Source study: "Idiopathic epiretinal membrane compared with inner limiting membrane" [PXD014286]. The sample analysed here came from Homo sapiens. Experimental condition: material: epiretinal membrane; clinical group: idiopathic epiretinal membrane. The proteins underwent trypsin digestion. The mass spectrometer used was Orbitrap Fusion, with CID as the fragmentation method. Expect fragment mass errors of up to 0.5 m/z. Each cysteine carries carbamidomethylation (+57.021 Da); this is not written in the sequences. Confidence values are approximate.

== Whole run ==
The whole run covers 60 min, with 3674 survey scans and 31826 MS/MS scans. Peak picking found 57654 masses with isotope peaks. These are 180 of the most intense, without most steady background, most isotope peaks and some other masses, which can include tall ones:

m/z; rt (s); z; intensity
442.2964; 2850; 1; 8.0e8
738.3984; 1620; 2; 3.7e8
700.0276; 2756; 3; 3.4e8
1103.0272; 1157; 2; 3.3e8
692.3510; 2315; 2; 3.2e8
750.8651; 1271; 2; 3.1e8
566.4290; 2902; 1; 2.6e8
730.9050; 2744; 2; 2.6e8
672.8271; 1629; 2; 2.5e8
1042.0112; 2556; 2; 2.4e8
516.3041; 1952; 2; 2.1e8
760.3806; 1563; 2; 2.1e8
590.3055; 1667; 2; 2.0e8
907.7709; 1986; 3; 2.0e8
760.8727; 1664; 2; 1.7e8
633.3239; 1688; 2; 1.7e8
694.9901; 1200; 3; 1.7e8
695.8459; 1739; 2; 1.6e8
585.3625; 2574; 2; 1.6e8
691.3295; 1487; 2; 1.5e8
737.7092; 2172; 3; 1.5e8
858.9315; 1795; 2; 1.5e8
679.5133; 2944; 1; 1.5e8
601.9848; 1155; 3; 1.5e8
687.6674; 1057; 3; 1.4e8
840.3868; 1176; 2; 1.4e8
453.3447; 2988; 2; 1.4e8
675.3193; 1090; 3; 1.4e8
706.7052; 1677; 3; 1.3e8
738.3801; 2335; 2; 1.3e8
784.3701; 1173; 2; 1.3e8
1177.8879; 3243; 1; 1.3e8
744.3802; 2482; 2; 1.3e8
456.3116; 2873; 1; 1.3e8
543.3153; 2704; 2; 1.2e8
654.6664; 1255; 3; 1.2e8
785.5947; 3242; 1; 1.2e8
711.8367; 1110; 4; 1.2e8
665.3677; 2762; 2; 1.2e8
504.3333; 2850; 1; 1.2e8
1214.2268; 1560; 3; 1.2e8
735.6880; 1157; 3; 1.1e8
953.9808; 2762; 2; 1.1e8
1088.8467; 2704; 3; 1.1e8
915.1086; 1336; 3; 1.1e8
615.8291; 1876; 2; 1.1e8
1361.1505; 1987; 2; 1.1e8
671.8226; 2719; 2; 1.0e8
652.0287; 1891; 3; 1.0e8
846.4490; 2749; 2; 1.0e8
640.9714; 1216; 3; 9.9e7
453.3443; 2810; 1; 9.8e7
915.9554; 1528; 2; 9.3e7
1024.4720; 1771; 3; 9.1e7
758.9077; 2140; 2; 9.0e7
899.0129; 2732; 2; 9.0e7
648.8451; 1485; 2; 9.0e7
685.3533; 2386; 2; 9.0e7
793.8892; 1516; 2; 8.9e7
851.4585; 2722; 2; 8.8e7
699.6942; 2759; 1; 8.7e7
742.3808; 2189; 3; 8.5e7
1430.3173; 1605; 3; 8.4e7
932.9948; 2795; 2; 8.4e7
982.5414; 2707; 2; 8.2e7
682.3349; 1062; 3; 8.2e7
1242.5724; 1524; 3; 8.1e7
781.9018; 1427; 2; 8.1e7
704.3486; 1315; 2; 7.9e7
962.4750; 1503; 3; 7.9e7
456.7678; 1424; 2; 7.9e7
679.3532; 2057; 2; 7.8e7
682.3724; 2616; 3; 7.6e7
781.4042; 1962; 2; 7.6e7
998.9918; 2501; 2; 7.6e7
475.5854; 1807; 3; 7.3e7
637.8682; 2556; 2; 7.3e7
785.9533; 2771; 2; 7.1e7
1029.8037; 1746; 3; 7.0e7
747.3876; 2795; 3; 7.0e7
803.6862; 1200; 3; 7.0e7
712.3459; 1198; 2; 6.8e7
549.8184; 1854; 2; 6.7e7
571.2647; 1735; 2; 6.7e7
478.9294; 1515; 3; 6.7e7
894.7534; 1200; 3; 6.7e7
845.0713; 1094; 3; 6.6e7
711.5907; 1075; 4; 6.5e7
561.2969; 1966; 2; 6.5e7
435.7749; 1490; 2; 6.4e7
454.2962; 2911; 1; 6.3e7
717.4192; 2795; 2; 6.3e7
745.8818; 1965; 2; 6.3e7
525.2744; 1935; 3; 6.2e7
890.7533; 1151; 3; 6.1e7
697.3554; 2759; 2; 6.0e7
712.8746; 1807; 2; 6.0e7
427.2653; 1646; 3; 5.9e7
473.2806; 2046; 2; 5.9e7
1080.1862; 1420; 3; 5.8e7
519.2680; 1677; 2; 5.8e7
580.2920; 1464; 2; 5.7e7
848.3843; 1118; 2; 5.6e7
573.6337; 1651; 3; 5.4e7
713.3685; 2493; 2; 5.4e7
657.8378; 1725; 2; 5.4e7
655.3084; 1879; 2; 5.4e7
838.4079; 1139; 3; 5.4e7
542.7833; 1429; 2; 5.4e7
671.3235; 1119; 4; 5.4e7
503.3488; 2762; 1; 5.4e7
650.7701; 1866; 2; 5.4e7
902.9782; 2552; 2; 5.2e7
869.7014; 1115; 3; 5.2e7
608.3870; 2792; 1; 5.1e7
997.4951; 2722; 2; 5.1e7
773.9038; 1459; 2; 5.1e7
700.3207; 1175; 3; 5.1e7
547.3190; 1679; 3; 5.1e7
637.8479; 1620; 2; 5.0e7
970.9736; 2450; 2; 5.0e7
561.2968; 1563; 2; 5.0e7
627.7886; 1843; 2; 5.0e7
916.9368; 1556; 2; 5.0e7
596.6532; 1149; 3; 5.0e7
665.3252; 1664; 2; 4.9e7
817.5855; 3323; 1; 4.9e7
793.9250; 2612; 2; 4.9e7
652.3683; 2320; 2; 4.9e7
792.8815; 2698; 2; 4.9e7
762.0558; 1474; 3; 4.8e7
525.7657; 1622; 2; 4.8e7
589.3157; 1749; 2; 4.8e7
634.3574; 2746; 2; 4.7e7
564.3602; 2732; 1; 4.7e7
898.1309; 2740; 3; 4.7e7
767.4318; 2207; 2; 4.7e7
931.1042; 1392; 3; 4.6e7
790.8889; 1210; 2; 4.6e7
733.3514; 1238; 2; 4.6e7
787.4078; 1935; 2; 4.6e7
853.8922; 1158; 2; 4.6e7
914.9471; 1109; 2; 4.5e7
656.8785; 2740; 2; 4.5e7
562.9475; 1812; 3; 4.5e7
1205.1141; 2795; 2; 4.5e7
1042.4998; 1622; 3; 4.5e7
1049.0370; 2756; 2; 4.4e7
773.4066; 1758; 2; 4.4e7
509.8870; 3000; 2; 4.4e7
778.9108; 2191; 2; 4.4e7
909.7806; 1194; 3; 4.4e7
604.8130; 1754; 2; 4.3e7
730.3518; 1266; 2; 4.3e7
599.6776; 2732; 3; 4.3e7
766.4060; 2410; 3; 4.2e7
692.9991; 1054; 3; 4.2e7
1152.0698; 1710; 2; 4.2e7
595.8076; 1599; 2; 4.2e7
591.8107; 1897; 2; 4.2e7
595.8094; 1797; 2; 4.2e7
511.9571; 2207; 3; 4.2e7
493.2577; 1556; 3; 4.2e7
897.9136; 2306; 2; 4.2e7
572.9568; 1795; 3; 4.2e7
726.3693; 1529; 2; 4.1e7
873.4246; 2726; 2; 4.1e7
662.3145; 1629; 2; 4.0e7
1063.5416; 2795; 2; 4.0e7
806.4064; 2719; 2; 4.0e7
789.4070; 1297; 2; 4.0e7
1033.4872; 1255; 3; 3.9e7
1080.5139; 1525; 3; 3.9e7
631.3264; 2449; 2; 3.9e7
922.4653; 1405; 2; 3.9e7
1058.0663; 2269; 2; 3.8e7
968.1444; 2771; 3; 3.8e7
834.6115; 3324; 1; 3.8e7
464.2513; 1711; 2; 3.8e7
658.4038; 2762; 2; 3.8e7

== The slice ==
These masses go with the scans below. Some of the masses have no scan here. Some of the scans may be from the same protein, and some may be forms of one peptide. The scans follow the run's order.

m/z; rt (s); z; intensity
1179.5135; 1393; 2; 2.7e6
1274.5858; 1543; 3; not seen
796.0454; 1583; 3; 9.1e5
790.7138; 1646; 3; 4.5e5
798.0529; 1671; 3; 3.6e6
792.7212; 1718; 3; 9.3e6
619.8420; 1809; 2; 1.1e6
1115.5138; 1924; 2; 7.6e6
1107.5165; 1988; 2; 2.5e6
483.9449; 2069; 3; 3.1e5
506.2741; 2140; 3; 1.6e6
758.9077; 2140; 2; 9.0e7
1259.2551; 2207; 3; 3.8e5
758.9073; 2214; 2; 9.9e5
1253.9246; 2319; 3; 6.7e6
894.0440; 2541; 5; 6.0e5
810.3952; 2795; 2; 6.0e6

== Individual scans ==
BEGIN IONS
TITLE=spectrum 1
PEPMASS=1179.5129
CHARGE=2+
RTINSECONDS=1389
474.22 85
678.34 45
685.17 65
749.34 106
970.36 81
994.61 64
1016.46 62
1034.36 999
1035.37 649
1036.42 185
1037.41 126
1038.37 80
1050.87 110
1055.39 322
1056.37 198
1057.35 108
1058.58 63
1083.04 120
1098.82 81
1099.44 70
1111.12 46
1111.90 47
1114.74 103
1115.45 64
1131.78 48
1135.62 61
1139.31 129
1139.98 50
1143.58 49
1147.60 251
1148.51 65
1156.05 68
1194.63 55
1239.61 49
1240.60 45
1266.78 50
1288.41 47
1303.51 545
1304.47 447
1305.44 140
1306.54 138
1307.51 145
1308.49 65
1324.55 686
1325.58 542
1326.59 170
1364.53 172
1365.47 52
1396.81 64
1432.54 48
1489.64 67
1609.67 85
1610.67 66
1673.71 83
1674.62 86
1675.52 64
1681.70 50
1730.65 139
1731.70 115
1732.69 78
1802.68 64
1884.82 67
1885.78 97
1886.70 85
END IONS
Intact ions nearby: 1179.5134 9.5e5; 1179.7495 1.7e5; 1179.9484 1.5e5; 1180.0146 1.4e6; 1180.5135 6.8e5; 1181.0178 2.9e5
Candidate peptides:
- AGELGEAGPSGEP[Oxidation]GVP[Oxidation]GDAGM[Oxidation]P[Oxidation]GER (0.70)
Protein: Collagen alpha-3(IX) chain (COL9A3, Q14050), if the peptide is right
Peak identities:
y4	474.22
y6	678.34
b8	685.17
y7	749.34
y21^2	994.61
y10-18	1016.46
y10	1034.36
y10 isotope	1035.37
y22^2	1050.87
b12	1055.39
b12 isotope	1056.37
y13	1303.51
y13 isotope	1304.47
b15-17	1307.51
b15-17 isotope	1308.49
b15	1324.55
b15 isotope	1325.58
y14	1432.54
y15	1489.64
b18	1609.67
b18 isotope	1610.67
y17	1673.71
y17 isotope	1674.62
y18	1730.65
y18 isotope	1731.70
b21	1884.82
b21 isotope	1885.78

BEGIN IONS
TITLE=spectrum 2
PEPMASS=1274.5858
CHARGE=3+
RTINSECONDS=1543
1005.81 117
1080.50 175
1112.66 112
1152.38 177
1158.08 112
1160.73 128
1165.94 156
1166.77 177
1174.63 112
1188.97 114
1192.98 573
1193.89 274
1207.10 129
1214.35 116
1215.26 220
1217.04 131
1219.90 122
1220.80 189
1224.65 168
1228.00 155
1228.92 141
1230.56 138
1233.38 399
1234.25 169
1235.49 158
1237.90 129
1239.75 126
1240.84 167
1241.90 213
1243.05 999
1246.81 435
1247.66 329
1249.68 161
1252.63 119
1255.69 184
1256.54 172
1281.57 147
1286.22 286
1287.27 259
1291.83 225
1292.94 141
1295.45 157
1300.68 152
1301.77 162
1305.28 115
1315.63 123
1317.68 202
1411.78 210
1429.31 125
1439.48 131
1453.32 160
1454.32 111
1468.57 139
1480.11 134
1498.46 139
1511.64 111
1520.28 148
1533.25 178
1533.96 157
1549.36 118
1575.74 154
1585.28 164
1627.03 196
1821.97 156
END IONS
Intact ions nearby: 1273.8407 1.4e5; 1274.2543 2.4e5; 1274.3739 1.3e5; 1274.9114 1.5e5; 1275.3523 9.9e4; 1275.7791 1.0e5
Candidate peptides:
- DQEDSDGHLSVNLEYAPTEGTLDIKEDMSEPQEK as its M+2 isotope (0.35)
Protein: SPARC-like protein 1 (SPARCL1, Q14515), if the peptide is right
Peak identities:
y32^3	1192.98
b24^2	1300.68
y11-18	1315.63
b26^2	1429.31

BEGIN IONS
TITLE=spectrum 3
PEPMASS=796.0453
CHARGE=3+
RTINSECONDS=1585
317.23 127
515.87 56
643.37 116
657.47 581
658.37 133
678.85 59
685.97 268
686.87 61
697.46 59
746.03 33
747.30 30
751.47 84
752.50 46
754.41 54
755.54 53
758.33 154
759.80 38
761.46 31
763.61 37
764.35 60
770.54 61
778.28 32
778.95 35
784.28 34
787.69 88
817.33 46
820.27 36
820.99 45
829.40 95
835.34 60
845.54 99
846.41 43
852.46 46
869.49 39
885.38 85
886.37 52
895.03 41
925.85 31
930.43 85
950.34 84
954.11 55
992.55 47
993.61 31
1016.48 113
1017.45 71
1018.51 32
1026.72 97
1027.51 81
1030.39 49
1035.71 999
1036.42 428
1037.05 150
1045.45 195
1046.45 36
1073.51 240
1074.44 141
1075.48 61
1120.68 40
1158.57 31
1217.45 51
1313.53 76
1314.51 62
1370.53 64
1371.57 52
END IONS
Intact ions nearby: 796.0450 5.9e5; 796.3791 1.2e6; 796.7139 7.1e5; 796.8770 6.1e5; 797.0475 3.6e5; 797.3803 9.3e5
Candidate peptides:
- REALGAVGMMGP[Oxidation]P[Oxidation]GPP[Oxidation]GP[Oxidation]P[Oxidation]GYP[Oxidation]GK (0.35)
- REALGAVGMMGP[Oxidation]P[Oxidation]GP[Oxidation]P[Oxidation]GPP[Oxidation]GYP[Oxidation]GK (0.35)
The site of the modification is ambiguous.
Protein: Collagen alpha-2(IX) chain (COL9A2, Q14055), if the peptide is right
Peak identities, taking the likeliest candidate:
y3	317.23
y10^2	515.87
y13^2	657.47
b14^2	678.85
y14^2	685.97
b7	697.46
y15^2	751.47
b8	754.41
y8	820.27
y17^2	845.54
b9	885.38
b9 isotope	886.37
y18^2	895.03
y19^2	930.43
y20-17^2 or y20-18^2	950.34
b20^2	954.11
b10	1016.48
b10 isotope	1017.45
b21-18^2	1026.72
y10	1030.39
b21^2	1035.71
a11	1045.45
b11	1073.51
b11 isotope	1074.44
b23^2	1120.68
y13	1313.53
y13 isotope	1314.51
y14	1370.53
y14 isotope	1371.57

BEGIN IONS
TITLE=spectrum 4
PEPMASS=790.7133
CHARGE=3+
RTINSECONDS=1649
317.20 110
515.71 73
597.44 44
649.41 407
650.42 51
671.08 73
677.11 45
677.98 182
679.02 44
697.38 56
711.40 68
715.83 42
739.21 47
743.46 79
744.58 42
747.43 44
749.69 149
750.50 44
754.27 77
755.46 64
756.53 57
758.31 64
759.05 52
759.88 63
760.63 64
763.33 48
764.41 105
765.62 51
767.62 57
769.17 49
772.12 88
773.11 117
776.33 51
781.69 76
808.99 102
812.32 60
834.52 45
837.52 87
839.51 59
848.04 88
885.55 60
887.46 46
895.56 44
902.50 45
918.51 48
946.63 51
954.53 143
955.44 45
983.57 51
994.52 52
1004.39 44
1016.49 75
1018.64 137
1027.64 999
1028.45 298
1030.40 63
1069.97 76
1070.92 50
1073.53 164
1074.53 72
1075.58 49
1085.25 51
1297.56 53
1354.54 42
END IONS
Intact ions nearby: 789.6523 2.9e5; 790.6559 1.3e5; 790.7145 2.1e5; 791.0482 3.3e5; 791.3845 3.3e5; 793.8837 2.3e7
Candidate peptides:
- REALGAVGMMGPP[Oxidation]GP[Oxidation]P[Oxidation]GPP[Oxidation]GYP[Oxidation]GK (0.25)
- REALGAVGMMGPP[Oxidation]GPP[Oxidation]GP[Oxidation]P[Oxidation]GYP[Oxidation]GK (0.10)
The site of the modification is ambiguous.
Protein: Collagen alpha-2(IX) chain (COL9A2, Q14055), if the peptide is right
Peak identities, taking the likeliest candidate:
y3	317.20
y13^2	649.41
y14^2	677.98
b7	697.38
y15^2	743.46
y7	747.43
b8	754.27
y16^2	808.99
y17^2	837.52
b9	885.55
b10	1016.49
b21-18^2	1018.64
b21^2	1027.64
y10	1030.40
b11	1073.53
b11 isotope	1074.53
y13	1297.56
y14	1354.54

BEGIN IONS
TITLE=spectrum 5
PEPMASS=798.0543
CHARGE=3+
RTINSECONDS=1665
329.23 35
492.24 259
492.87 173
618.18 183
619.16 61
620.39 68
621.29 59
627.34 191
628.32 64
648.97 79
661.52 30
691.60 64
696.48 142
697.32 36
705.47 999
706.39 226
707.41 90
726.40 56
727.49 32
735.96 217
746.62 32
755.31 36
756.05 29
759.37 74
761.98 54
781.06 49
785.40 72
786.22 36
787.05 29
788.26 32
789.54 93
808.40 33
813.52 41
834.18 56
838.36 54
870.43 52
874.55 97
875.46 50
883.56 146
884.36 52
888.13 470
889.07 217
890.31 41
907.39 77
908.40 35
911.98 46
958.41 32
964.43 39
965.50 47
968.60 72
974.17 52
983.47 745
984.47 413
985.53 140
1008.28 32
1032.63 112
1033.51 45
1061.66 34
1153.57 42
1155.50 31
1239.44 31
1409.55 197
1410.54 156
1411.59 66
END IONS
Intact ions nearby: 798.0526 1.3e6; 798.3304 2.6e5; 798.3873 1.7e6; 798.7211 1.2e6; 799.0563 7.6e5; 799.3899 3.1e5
Candidate peptides: unidentified

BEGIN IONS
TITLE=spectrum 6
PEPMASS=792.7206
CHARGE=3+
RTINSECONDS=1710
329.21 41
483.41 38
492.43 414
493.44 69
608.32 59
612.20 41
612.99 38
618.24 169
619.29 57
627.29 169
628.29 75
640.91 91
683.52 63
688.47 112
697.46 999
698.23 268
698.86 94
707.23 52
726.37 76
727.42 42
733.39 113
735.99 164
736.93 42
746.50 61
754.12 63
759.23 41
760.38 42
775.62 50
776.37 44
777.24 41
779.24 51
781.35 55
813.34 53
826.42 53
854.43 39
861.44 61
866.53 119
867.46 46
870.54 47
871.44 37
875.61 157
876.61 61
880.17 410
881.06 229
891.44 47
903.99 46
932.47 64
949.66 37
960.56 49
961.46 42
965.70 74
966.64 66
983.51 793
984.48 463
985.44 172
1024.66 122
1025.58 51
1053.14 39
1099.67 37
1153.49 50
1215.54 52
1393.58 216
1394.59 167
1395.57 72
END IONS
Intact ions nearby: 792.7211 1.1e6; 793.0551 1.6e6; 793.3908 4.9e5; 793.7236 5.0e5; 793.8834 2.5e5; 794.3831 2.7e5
Candidate peptides:
- DGEKGDP[Oxidation]GP[Oxidation]P[Oxidation]GPAGLP[Oxidation]GSVGLQGPR (0.40)
- DGEKGDP[Oxidation]GPP[Oxidation]GP[Oxidation]AGLP[Oxidation]GSVGLQGPR (0.15)
- DGEKGDP[Oxidation]GP[Oxidation]PGP[Oxidation]AGLP[Oxidation]GSVGLQGPR (0.05)
The site of the modification is ambiguous.
Protein: Collagen alpha-3(IX) chain (COL9A3, Q14050), if the peptide is right
Peak identities, taking the likeliest candidate:
y3	329.21
y10^2	492.43
b13^2	612.20
y6	627.29
y6 isotope	628.29
b14^2	640.91
b15-18^2	688.47
b15^2	697.46
y7	726.37
y7 isotope	727.42
y16^2	746.50
y8	813.34
b19-18^2	866.53
y9	870.54
b19^2	875.61
b20^2	903.99
b21^2	960.56
y10	983.51
y10 isotope	984.48
b22^2	1024.66
b23^2	1053.14
y12	1153.49
b15	1393.58
b15 isotope	1394.59

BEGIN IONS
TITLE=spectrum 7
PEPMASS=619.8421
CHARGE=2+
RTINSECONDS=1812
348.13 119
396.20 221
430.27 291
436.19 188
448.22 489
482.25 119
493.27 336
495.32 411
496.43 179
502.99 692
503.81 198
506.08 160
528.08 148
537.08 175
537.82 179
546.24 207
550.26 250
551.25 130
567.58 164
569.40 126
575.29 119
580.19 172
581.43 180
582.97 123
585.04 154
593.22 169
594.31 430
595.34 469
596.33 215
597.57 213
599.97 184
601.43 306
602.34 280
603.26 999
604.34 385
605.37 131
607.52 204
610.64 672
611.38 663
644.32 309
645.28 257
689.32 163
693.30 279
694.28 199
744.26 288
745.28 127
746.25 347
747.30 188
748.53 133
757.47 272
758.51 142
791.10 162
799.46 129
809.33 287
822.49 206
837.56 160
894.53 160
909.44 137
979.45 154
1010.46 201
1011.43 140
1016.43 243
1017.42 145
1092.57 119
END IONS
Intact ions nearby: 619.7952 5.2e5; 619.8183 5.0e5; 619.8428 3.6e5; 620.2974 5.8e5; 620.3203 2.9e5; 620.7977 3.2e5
Candidate peptides:
- TDQHIVDVALK (0.99)
Protein: Collagen alpha-2(IX) chain (COL9A2, Q14055)
Peak identities:
y4	430.27
y8^2	448.22
b4	482.25
y10^2	569.40
b5	595.34
b5 isotope	596.33
prec-18^2	610.64
y6	644.32
y7	757.47
y7 isotope	758.51
b7	809.33
y8	894.53
b9	979.45
b10	1092.57

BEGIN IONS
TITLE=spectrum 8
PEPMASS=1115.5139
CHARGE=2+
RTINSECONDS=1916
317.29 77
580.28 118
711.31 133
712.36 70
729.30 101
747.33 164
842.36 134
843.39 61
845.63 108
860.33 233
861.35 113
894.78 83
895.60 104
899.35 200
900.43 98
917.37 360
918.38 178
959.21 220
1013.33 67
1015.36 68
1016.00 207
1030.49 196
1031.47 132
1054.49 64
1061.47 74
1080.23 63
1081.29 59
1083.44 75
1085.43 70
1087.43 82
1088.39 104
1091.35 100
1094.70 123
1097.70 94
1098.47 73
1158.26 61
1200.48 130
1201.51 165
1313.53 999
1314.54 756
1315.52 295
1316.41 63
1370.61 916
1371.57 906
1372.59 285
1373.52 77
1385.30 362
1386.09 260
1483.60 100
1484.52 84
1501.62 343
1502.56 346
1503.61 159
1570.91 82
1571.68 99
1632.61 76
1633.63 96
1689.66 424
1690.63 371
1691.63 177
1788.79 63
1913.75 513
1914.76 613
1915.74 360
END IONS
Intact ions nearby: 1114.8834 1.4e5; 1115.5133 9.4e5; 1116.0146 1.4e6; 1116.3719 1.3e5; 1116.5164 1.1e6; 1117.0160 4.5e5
Candidate peptides:
- EALGAVGMMGP[Oxidation]P[Oxidation]GPP[Oxidation]GP[Oxidation]P[Oxidation]GYP[Oxidation]GK (0.45)
- EALGAVGMMGP[Oxidation]P[Oxidation]GP[Oxidation]P[Oxidation]GPP[Oxidation]GYP[Oxidation]GK (0.25)
The site of the modification is ambiguous.
Protein: Collagen alpha-2(IX) chain (COL9A2, Q14055), if the peptide is right
Peak identities, taking the likeliest candidate:
y3	317.29
b7-18	580.28
b8-18	711.31
b8-18 isotope	712.36
b8	729.30
b9-18	842.36
b9-18 isotope	843.39
y17^2	845.63
b9	860.33
b9 isotope	861.35
y18^2	894.78
b10-18	899.35
b10-18 isotope	900.43
b10	917.37
b10 isotope	918.38
y20^2	959.21
y21^2	1015.36
y10	1030.49
y10 isotope	1031.47
y11	1087.43
y12 or b13	1200.48
y13	1313.53
y13 isotope	1314.54
y14	1370.61
y14 isotope	1371.57
y15-18	1483.60
y15-18 isotope	1484.52
y15	1501.62
y15 isotope	1502.56
y16	1632.61
y17	1689.66
y17 isotope	1690.63
y18	1788.79
b20	1913.75
b20 isotope	1914.76

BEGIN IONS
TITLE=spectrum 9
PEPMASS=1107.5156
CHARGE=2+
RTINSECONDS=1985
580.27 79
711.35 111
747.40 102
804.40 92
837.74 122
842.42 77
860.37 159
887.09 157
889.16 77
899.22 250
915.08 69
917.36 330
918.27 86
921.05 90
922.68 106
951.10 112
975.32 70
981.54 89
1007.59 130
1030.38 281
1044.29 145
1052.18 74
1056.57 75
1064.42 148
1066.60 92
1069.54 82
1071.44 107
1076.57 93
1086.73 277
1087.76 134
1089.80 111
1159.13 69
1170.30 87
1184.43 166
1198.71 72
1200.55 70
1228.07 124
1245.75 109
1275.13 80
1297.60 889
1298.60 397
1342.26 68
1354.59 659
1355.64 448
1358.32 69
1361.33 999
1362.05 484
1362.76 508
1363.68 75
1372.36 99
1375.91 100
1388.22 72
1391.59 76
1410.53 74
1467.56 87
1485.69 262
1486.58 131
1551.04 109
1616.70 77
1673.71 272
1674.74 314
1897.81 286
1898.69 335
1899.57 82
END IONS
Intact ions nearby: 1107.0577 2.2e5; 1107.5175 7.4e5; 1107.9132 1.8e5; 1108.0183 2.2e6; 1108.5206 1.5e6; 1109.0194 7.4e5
Candidate peptides:
- EALGAVGMMGPP[Oxidation]GP[Oxidation]P[Oxidation]GPP[Oxidation]GYP[Oxidation]GK (0.50)
- EALGAVGMMGP[Oxidation]P[Oxidation]GPP[Oxidation]GPP[Oxidation]GYP[Oxidation]GK (0.10)
- EALGAVGMMGPP[Oxidation]GPP[Oxidation]GP[Oxidation]P[Oxidation]GYP[Oxidation]GK (0.05)
The site of the modification is ambiguous.
Protein: Collagen alpha-2(IX) chain (COL9A2, Q14055), if the peptide is right
Peak identities, taking the likeliest candidate:
b7-18	580.27
b8-18	711.35
y7	747.40
y8	804.40
b9-18	842.42
b9	860.37
y18^2	887.09
y9 or b10	917.36
y19^2	922.68
y20^2	951.10
y21^2	1007.59
y10	1030.38
b13	1184.43
y12	1200.55
y13	1297.60
y13 isotope	1298.60
y14	1354.59
y14 isotope	1355.64
b15	1410.53
b16	1467.56
y15	1485.69
y15 isotope	1486.58
y16	1616.70
y17	1673.71
y17 isotope	1674.74
b20	1897.81
b20 isotope	1898.69

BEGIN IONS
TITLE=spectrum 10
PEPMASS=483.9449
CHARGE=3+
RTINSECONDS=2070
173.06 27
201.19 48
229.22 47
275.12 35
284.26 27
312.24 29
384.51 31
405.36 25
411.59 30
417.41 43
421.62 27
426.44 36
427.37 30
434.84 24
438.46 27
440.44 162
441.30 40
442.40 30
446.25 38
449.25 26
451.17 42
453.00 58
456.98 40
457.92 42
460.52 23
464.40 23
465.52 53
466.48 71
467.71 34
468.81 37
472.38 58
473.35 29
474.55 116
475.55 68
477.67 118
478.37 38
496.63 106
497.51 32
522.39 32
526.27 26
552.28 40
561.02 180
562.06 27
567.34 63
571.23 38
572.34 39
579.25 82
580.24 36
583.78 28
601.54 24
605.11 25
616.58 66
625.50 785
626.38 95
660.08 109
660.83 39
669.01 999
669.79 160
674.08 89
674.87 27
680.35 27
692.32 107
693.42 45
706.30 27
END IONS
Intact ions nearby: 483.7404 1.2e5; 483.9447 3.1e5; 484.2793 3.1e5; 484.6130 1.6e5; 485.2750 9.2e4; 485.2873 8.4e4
Candidate peptides:
- ISEQIAQLAAHLR (0.99)
Protein: Collagen alpha-3(IX) chain (COL9A3, Q14050)
Peak identities:
b2	201.19
y8^2	440.44
b9^2	477.67
y9^2 or y4	496.63
y10^2	561.02
y5	567.34
y11^2	625.50
y12-18^2	660.08
y12^2	669.01

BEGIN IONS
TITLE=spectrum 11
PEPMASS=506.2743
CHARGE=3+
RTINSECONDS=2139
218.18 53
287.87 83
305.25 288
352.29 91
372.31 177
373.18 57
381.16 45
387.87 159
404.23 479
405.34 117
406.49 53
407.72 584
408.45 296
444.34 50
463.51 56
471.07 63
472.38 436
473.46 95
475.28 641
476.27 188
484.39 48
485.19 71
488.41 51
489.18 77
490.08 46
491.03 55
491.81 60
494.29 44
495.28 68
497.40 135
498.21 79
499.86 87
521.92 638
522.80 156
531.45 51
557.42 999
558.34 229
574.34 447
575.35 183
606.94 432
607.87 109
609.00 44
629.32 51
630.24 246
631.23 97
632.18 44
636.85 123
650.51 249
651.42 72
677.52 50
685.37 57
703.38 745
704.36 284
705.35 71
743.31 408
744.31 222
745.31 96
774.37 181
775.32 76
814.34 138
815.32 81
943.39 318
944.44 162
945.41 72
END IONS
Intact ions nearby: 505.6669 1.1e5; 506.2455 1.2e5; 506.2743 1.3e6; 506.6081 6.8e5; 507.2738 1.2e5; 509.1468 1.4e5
Candidate peptides:
- MLQEQLAEVAVSAK (0.99)
Protein: Collagen alpha-2(IX) chain (COL9A2, Q14055)
Peak identities:
y2	218.18
y6^2	287.87
y3	305.25
y7^2	352.29
b6^2	372.31
y8^2	387.87
y4	404.23
y4 isotope	405.34
b7^2	407.72
y9^2	444.34
b8^2	472.38
y5	475.28
y5 isotope	476.27
b4-17	485.19
b9^2	521.92
b10^2	557.42
y6	574.34
y6 isotope	575.35
b11^2	606.94
b5	630.24
b5 isotope	631.23
y12^2	636.85
b12^2	650.51
y7	703.38
y7 isotope	704.36
b6	743.31
b6 isotope	744.31
y8	774.37
y8 isotope	775.32
b7	814.34
b7 isotope	815.32
b8	943.39
b8 isotope	944.44

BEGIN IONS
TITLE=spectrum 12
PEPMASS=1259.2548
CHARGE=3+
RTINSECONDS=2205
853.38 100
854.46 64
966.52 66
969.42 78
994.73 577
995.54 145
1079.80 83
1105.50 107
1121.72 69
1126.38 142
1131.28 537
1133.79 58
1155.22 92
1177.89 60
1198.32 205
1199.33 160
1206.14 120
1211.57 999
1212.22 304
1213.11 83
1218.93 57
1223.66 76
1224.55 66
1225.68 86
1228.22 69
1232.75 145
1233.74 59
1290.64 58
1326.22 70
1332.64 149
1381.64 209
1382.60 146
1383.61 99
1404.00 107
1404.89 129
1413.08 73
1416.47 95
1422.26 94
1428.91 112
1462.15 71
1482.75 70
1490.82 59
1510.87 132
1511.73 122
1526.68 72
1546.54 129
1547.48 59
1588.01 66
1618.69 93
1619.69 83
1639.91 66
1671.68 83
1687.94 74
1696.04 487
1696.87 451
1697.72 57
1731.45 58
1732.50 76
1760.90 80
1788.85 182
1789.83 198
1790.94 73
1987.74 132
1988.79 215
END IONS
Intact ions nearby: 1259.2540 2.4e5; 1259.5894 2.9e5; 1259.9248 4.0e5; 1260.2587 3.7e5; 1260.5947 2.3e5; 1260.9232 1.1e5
Candidate peptides:
- GSP[Oxidation]GAP[Oxidation]GEAGRP[Oxidation]GLP[Oxidation]GPVGLP[Oxidation]GFCEP[Oxidation]AACLGASAYASAR (0.35)
Protein: Collagen alpha-2(IX) chain (COL9A2, Q14055), if the peptide is right
Peak identities:
y9	853.38
y9 isotope	854.46
y10	966.52
b11	969.42
y19^2	994.73
y21^2	1079.80
y11	1126.38
y34^3	1131.28
b24^2	1133.79
y23^2	1177.89
b25^2	1198.32
y24^2	1206.14
y37^3	1211.57
y14	1381.64
y14 isotope	1382.60
y28^2	1404.00
b30^2	1462.15
b31^2	1490.82
y30^2 or y15	1510.87
y31^2	1546.54
b18	1618.69
b18 isotope	1619.69
y34^2	1696.04
y35^2	1731.45
b20	1788.85
b20 isotope	1789.83
y19	1987.74

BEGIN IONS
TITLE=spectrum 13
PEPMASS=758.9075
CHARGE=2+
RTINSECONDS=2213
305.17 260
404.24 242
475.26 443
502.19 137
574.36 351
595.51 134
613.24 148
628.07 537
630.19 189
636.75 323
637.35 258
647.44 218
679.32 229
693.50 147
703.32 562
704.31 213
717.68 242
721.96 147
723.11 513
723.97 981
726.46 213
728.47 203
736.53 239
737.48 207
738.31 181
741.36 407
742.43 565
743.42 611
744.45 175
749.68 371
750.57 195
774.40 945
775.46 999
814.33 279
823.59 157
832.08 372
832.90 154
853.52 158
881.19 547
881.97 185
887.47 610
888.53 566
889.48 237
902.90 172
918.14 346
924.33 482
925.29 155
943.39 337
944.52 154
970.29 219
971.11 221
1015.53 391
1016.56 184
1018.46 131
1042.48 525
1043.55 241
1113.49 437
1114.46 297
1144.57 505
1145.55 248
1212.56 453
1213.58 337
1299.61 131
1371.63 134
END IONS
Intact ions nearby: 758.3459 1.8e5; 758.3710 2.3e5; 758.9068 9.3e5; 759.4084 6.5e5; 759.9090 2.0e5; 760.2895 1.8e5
The same neutral mass as scan 11, at another charge. Shared peaks include scan 11's b8, y3, y4, y5, y6, y7, y8 and y12^2.
Candidate peptides:
- MLQEQLAEVAVSAK (0.99)
Protein: Collagen alpha-2(IX) chain (COL9A2, Q14055)
Peak identities:
y3	305.17
y4	404.24
y5	475.26
b4	502.19
y6	574.36
b5-17	613.24
b5	630.19
y12^2	636.75
y13^2	693.50
y7	703.32
y7 isotope	704.31
b6	743.42
b6 isotope	744.45
prec-18^2	749.68
y8	774.40
b7	814.33
y9	887.47
b8	943.39
b8 isotope	944.52
y10	1015.53
y10 isotope	1016.56
b9	1042.48
b9 isotope	1043.55
b10	1113.49
b10 isotope	1114.46
y11	1144.57
y11 isotope	1145.55
b11	1212.56
b11 isotope	1213.58
b12	1299.61

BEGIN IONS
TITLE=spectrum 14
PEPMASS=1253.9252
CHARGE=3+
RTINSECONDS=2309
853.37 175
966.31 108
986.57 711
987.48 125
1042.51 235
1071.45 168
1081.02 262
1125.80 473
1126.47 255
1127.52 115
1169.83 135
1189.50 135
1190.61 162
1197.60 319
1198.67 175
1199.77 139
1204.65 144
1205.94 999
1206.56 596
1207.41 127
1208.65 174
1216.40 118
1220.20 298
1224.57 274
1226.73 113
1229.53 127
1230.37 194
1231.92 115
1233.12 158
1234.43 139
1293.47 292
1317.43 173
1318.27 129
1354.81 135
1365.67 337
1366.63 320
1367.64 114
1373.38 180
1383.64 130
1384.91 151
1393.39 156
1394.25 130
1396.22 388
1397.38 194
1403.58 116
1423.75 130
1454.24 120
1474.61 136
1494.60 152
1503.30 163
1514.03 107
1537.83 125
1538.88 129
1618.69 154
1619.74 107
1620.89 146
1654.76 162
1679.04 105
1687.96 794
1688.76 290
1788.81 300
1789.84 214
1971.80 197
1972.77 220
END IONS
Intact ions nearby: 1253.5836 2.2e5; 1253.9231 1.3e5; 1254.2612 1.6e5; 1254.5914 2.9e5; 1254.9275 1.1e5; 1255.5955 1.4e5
Candidate peptides:
- GSP[Oxidation]GAP[Oxidation]GEAGRP[Oxidation]GLP[Oxidation]GPVGLP[Oxidation]GFCEPAACLGASAYASAR (0.30)
Protein: Collagen alpha-2(IX) chain (COL9A2, Q14055), if the peptide is right
Peak identities:
y9	853.37
y10	966.31
y19^2	986.57
y21^2	1071.45
y34^3	1125.80
y11	1126.47
y11 isotope	1127.52
y23^2	1169.83
y12	1197.60
y12 isotope	1198.67
y37^3	1205.94
a14	1224.57
b28^2	1317.43
y14 or b15	1365.67
y28^2	1396.22
b30^2	1454.24
y15	1494.60
b18	1618.69
b18 isotope	1619.74
y16	1654.76
y34^2	1687.96
b20	1788.81
b20 isotope	1789.84
y19	1971.80
y19 isotope	1972.77

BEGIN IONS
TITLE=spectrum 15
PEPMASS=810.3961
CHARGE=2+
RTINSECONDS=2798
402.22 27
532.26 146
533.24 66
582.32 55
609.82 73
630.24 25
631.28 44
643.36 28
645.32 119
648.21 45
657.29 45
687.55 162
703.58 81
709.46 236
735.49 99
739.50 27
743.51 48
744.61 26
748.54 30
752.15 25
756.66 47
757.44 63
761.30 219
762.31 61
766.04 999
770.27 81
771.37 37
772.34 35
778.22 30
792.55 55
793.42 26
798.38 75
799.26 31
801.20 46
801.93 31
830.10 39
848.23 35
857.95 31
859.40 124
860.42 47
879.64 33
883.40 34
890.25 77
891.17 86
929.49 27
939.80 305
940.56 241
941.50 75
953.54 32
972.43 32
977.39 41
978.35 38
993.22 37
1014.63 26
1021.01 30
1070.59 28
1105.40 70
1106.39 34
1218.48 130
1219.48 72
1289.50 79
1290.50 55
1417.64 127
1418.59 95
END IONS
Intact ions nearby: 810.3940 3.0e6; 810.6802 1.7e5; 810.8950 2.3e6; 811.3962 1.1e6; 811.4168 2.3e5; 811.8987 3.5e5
Candidate peptides:
- ELCGGMISEQIAQLA (0.99)
Protein: Collagen alpha-3(IX) chain (COL9A3, Q14050)
Peak identities:
y4	402.22
b6-18	630.24
y6	643.36
b6	648.21
b7	761.30
b7 isotope	762.31
b8	848.23
y8	859.40
y8 isotope	860.42
y9	972.43
b9	977.39
b10	1105.40
b10 isotope	1106.39
b11	1218.48
b11 isotope	1219.48
b12	1289.50
b12 isotope	1290.50
b13	1417.64
b13 isotope	1418.59

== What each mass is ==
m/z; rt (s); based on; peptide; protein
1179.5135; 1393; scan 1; AGELGEAGPSGEP[Oxidation]GVP[Oxidation]GDAGM[Oxidation]P[Oxidation]GER (uncertain); COL9A3, if the peptide is right
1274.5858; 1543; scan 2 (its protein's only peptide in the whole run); DQEDSDGHLSVNLEYAPTEGTLDIKEDMSEPQEK as its M+2 isotope (only a guess); SPARCL1, if the peptide is right (rests on one peptide)
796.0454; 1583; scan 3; REALGAVGMMGP[Oxidation]P[Oxidation]GPP[Oxidation]GP[Oxidation]P[Oxidation]GYP[Oxidation]GK (only a guess); COL9A2, if the peptide is right
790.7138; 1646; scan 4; REALGAVGMMGPP[Oxidation]GP[Oxidation]P[Oxidation]GPP[Oxidation]GYP[Oxidation]GK (only a guess); COL9A2, if the peptide is right
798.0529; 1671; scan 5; unlabelled; -
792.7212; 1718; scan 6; DGEKGDP[Oxidation]GP[Oxidation]P[Oxidation]GPAGLP[Oxidation]GSVGLQGPR (only a guess); COL9A3, if the peptide is right
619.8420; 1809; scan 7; TDQHIVDVALK; COL9A2
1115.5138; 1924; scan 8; EALGAVGMMGP[Oxidation]P[Oxidation]GPP[Oxidation]GP[Oxidation]P[Oxidation]GYP[Oxidation]GK (only a guess); COL9A2, if the peptide is right
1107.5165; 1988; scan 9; EALGAVGMMGPP[Oxidation]GP[Oxidation]P[Oxidation]GPP[Oxidation]GYP[Oxidation]GK (only a guess); COL9A2, if the peptide is right
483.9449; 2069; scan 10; ISEQIAQLAAHLR; COL9A3
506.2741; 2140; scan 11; MLQEQLAEVAVSAK; COL9A2
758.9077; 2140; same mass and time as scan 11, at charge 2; MLQEQLAEVAVSAK; COL9A2
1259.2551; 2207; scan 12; GSP[Oxidation]GAP[Oxidation]GEAGRP[Oxidation]GLP[Oxidation]GPVGLP[Oxidation]GFCEP[Oxidation]AACLGASAYASAR (only a guess); COL9A2, if the peptide is right
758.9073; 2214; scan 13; MLQEQLAEVAVSAK; COL9A2
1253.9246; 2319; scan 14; GSP[Oxidation]GAP[Oxidation]GEAGRP[Oxidation]GLP[Oxidation]GPVGLP[Oxidation]GFCEPAACLGASAYASAR (only a guess); COL9A2, if the peptide is right
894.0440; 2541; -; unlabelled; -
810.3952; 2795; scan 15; ELCGGMISEQIAQLA; COL9A3

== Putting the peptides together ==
- Scans 7, 11 and 13: 2 peptides of Collagen alpha-2(IX) chain (COL9A2, Q14055). These scans cover residues 521-545 of its 689 residues. Scans 3, 4, 8, 9, 12 and 14 may belong here too.
- Scans 10 and 15: 2 peptides of Collagen alpha-3(IX) chain (COL9A3, Q14050). These scans cover residues 527-545 of its 684 residues. Scans 1 and 6 may belong here too.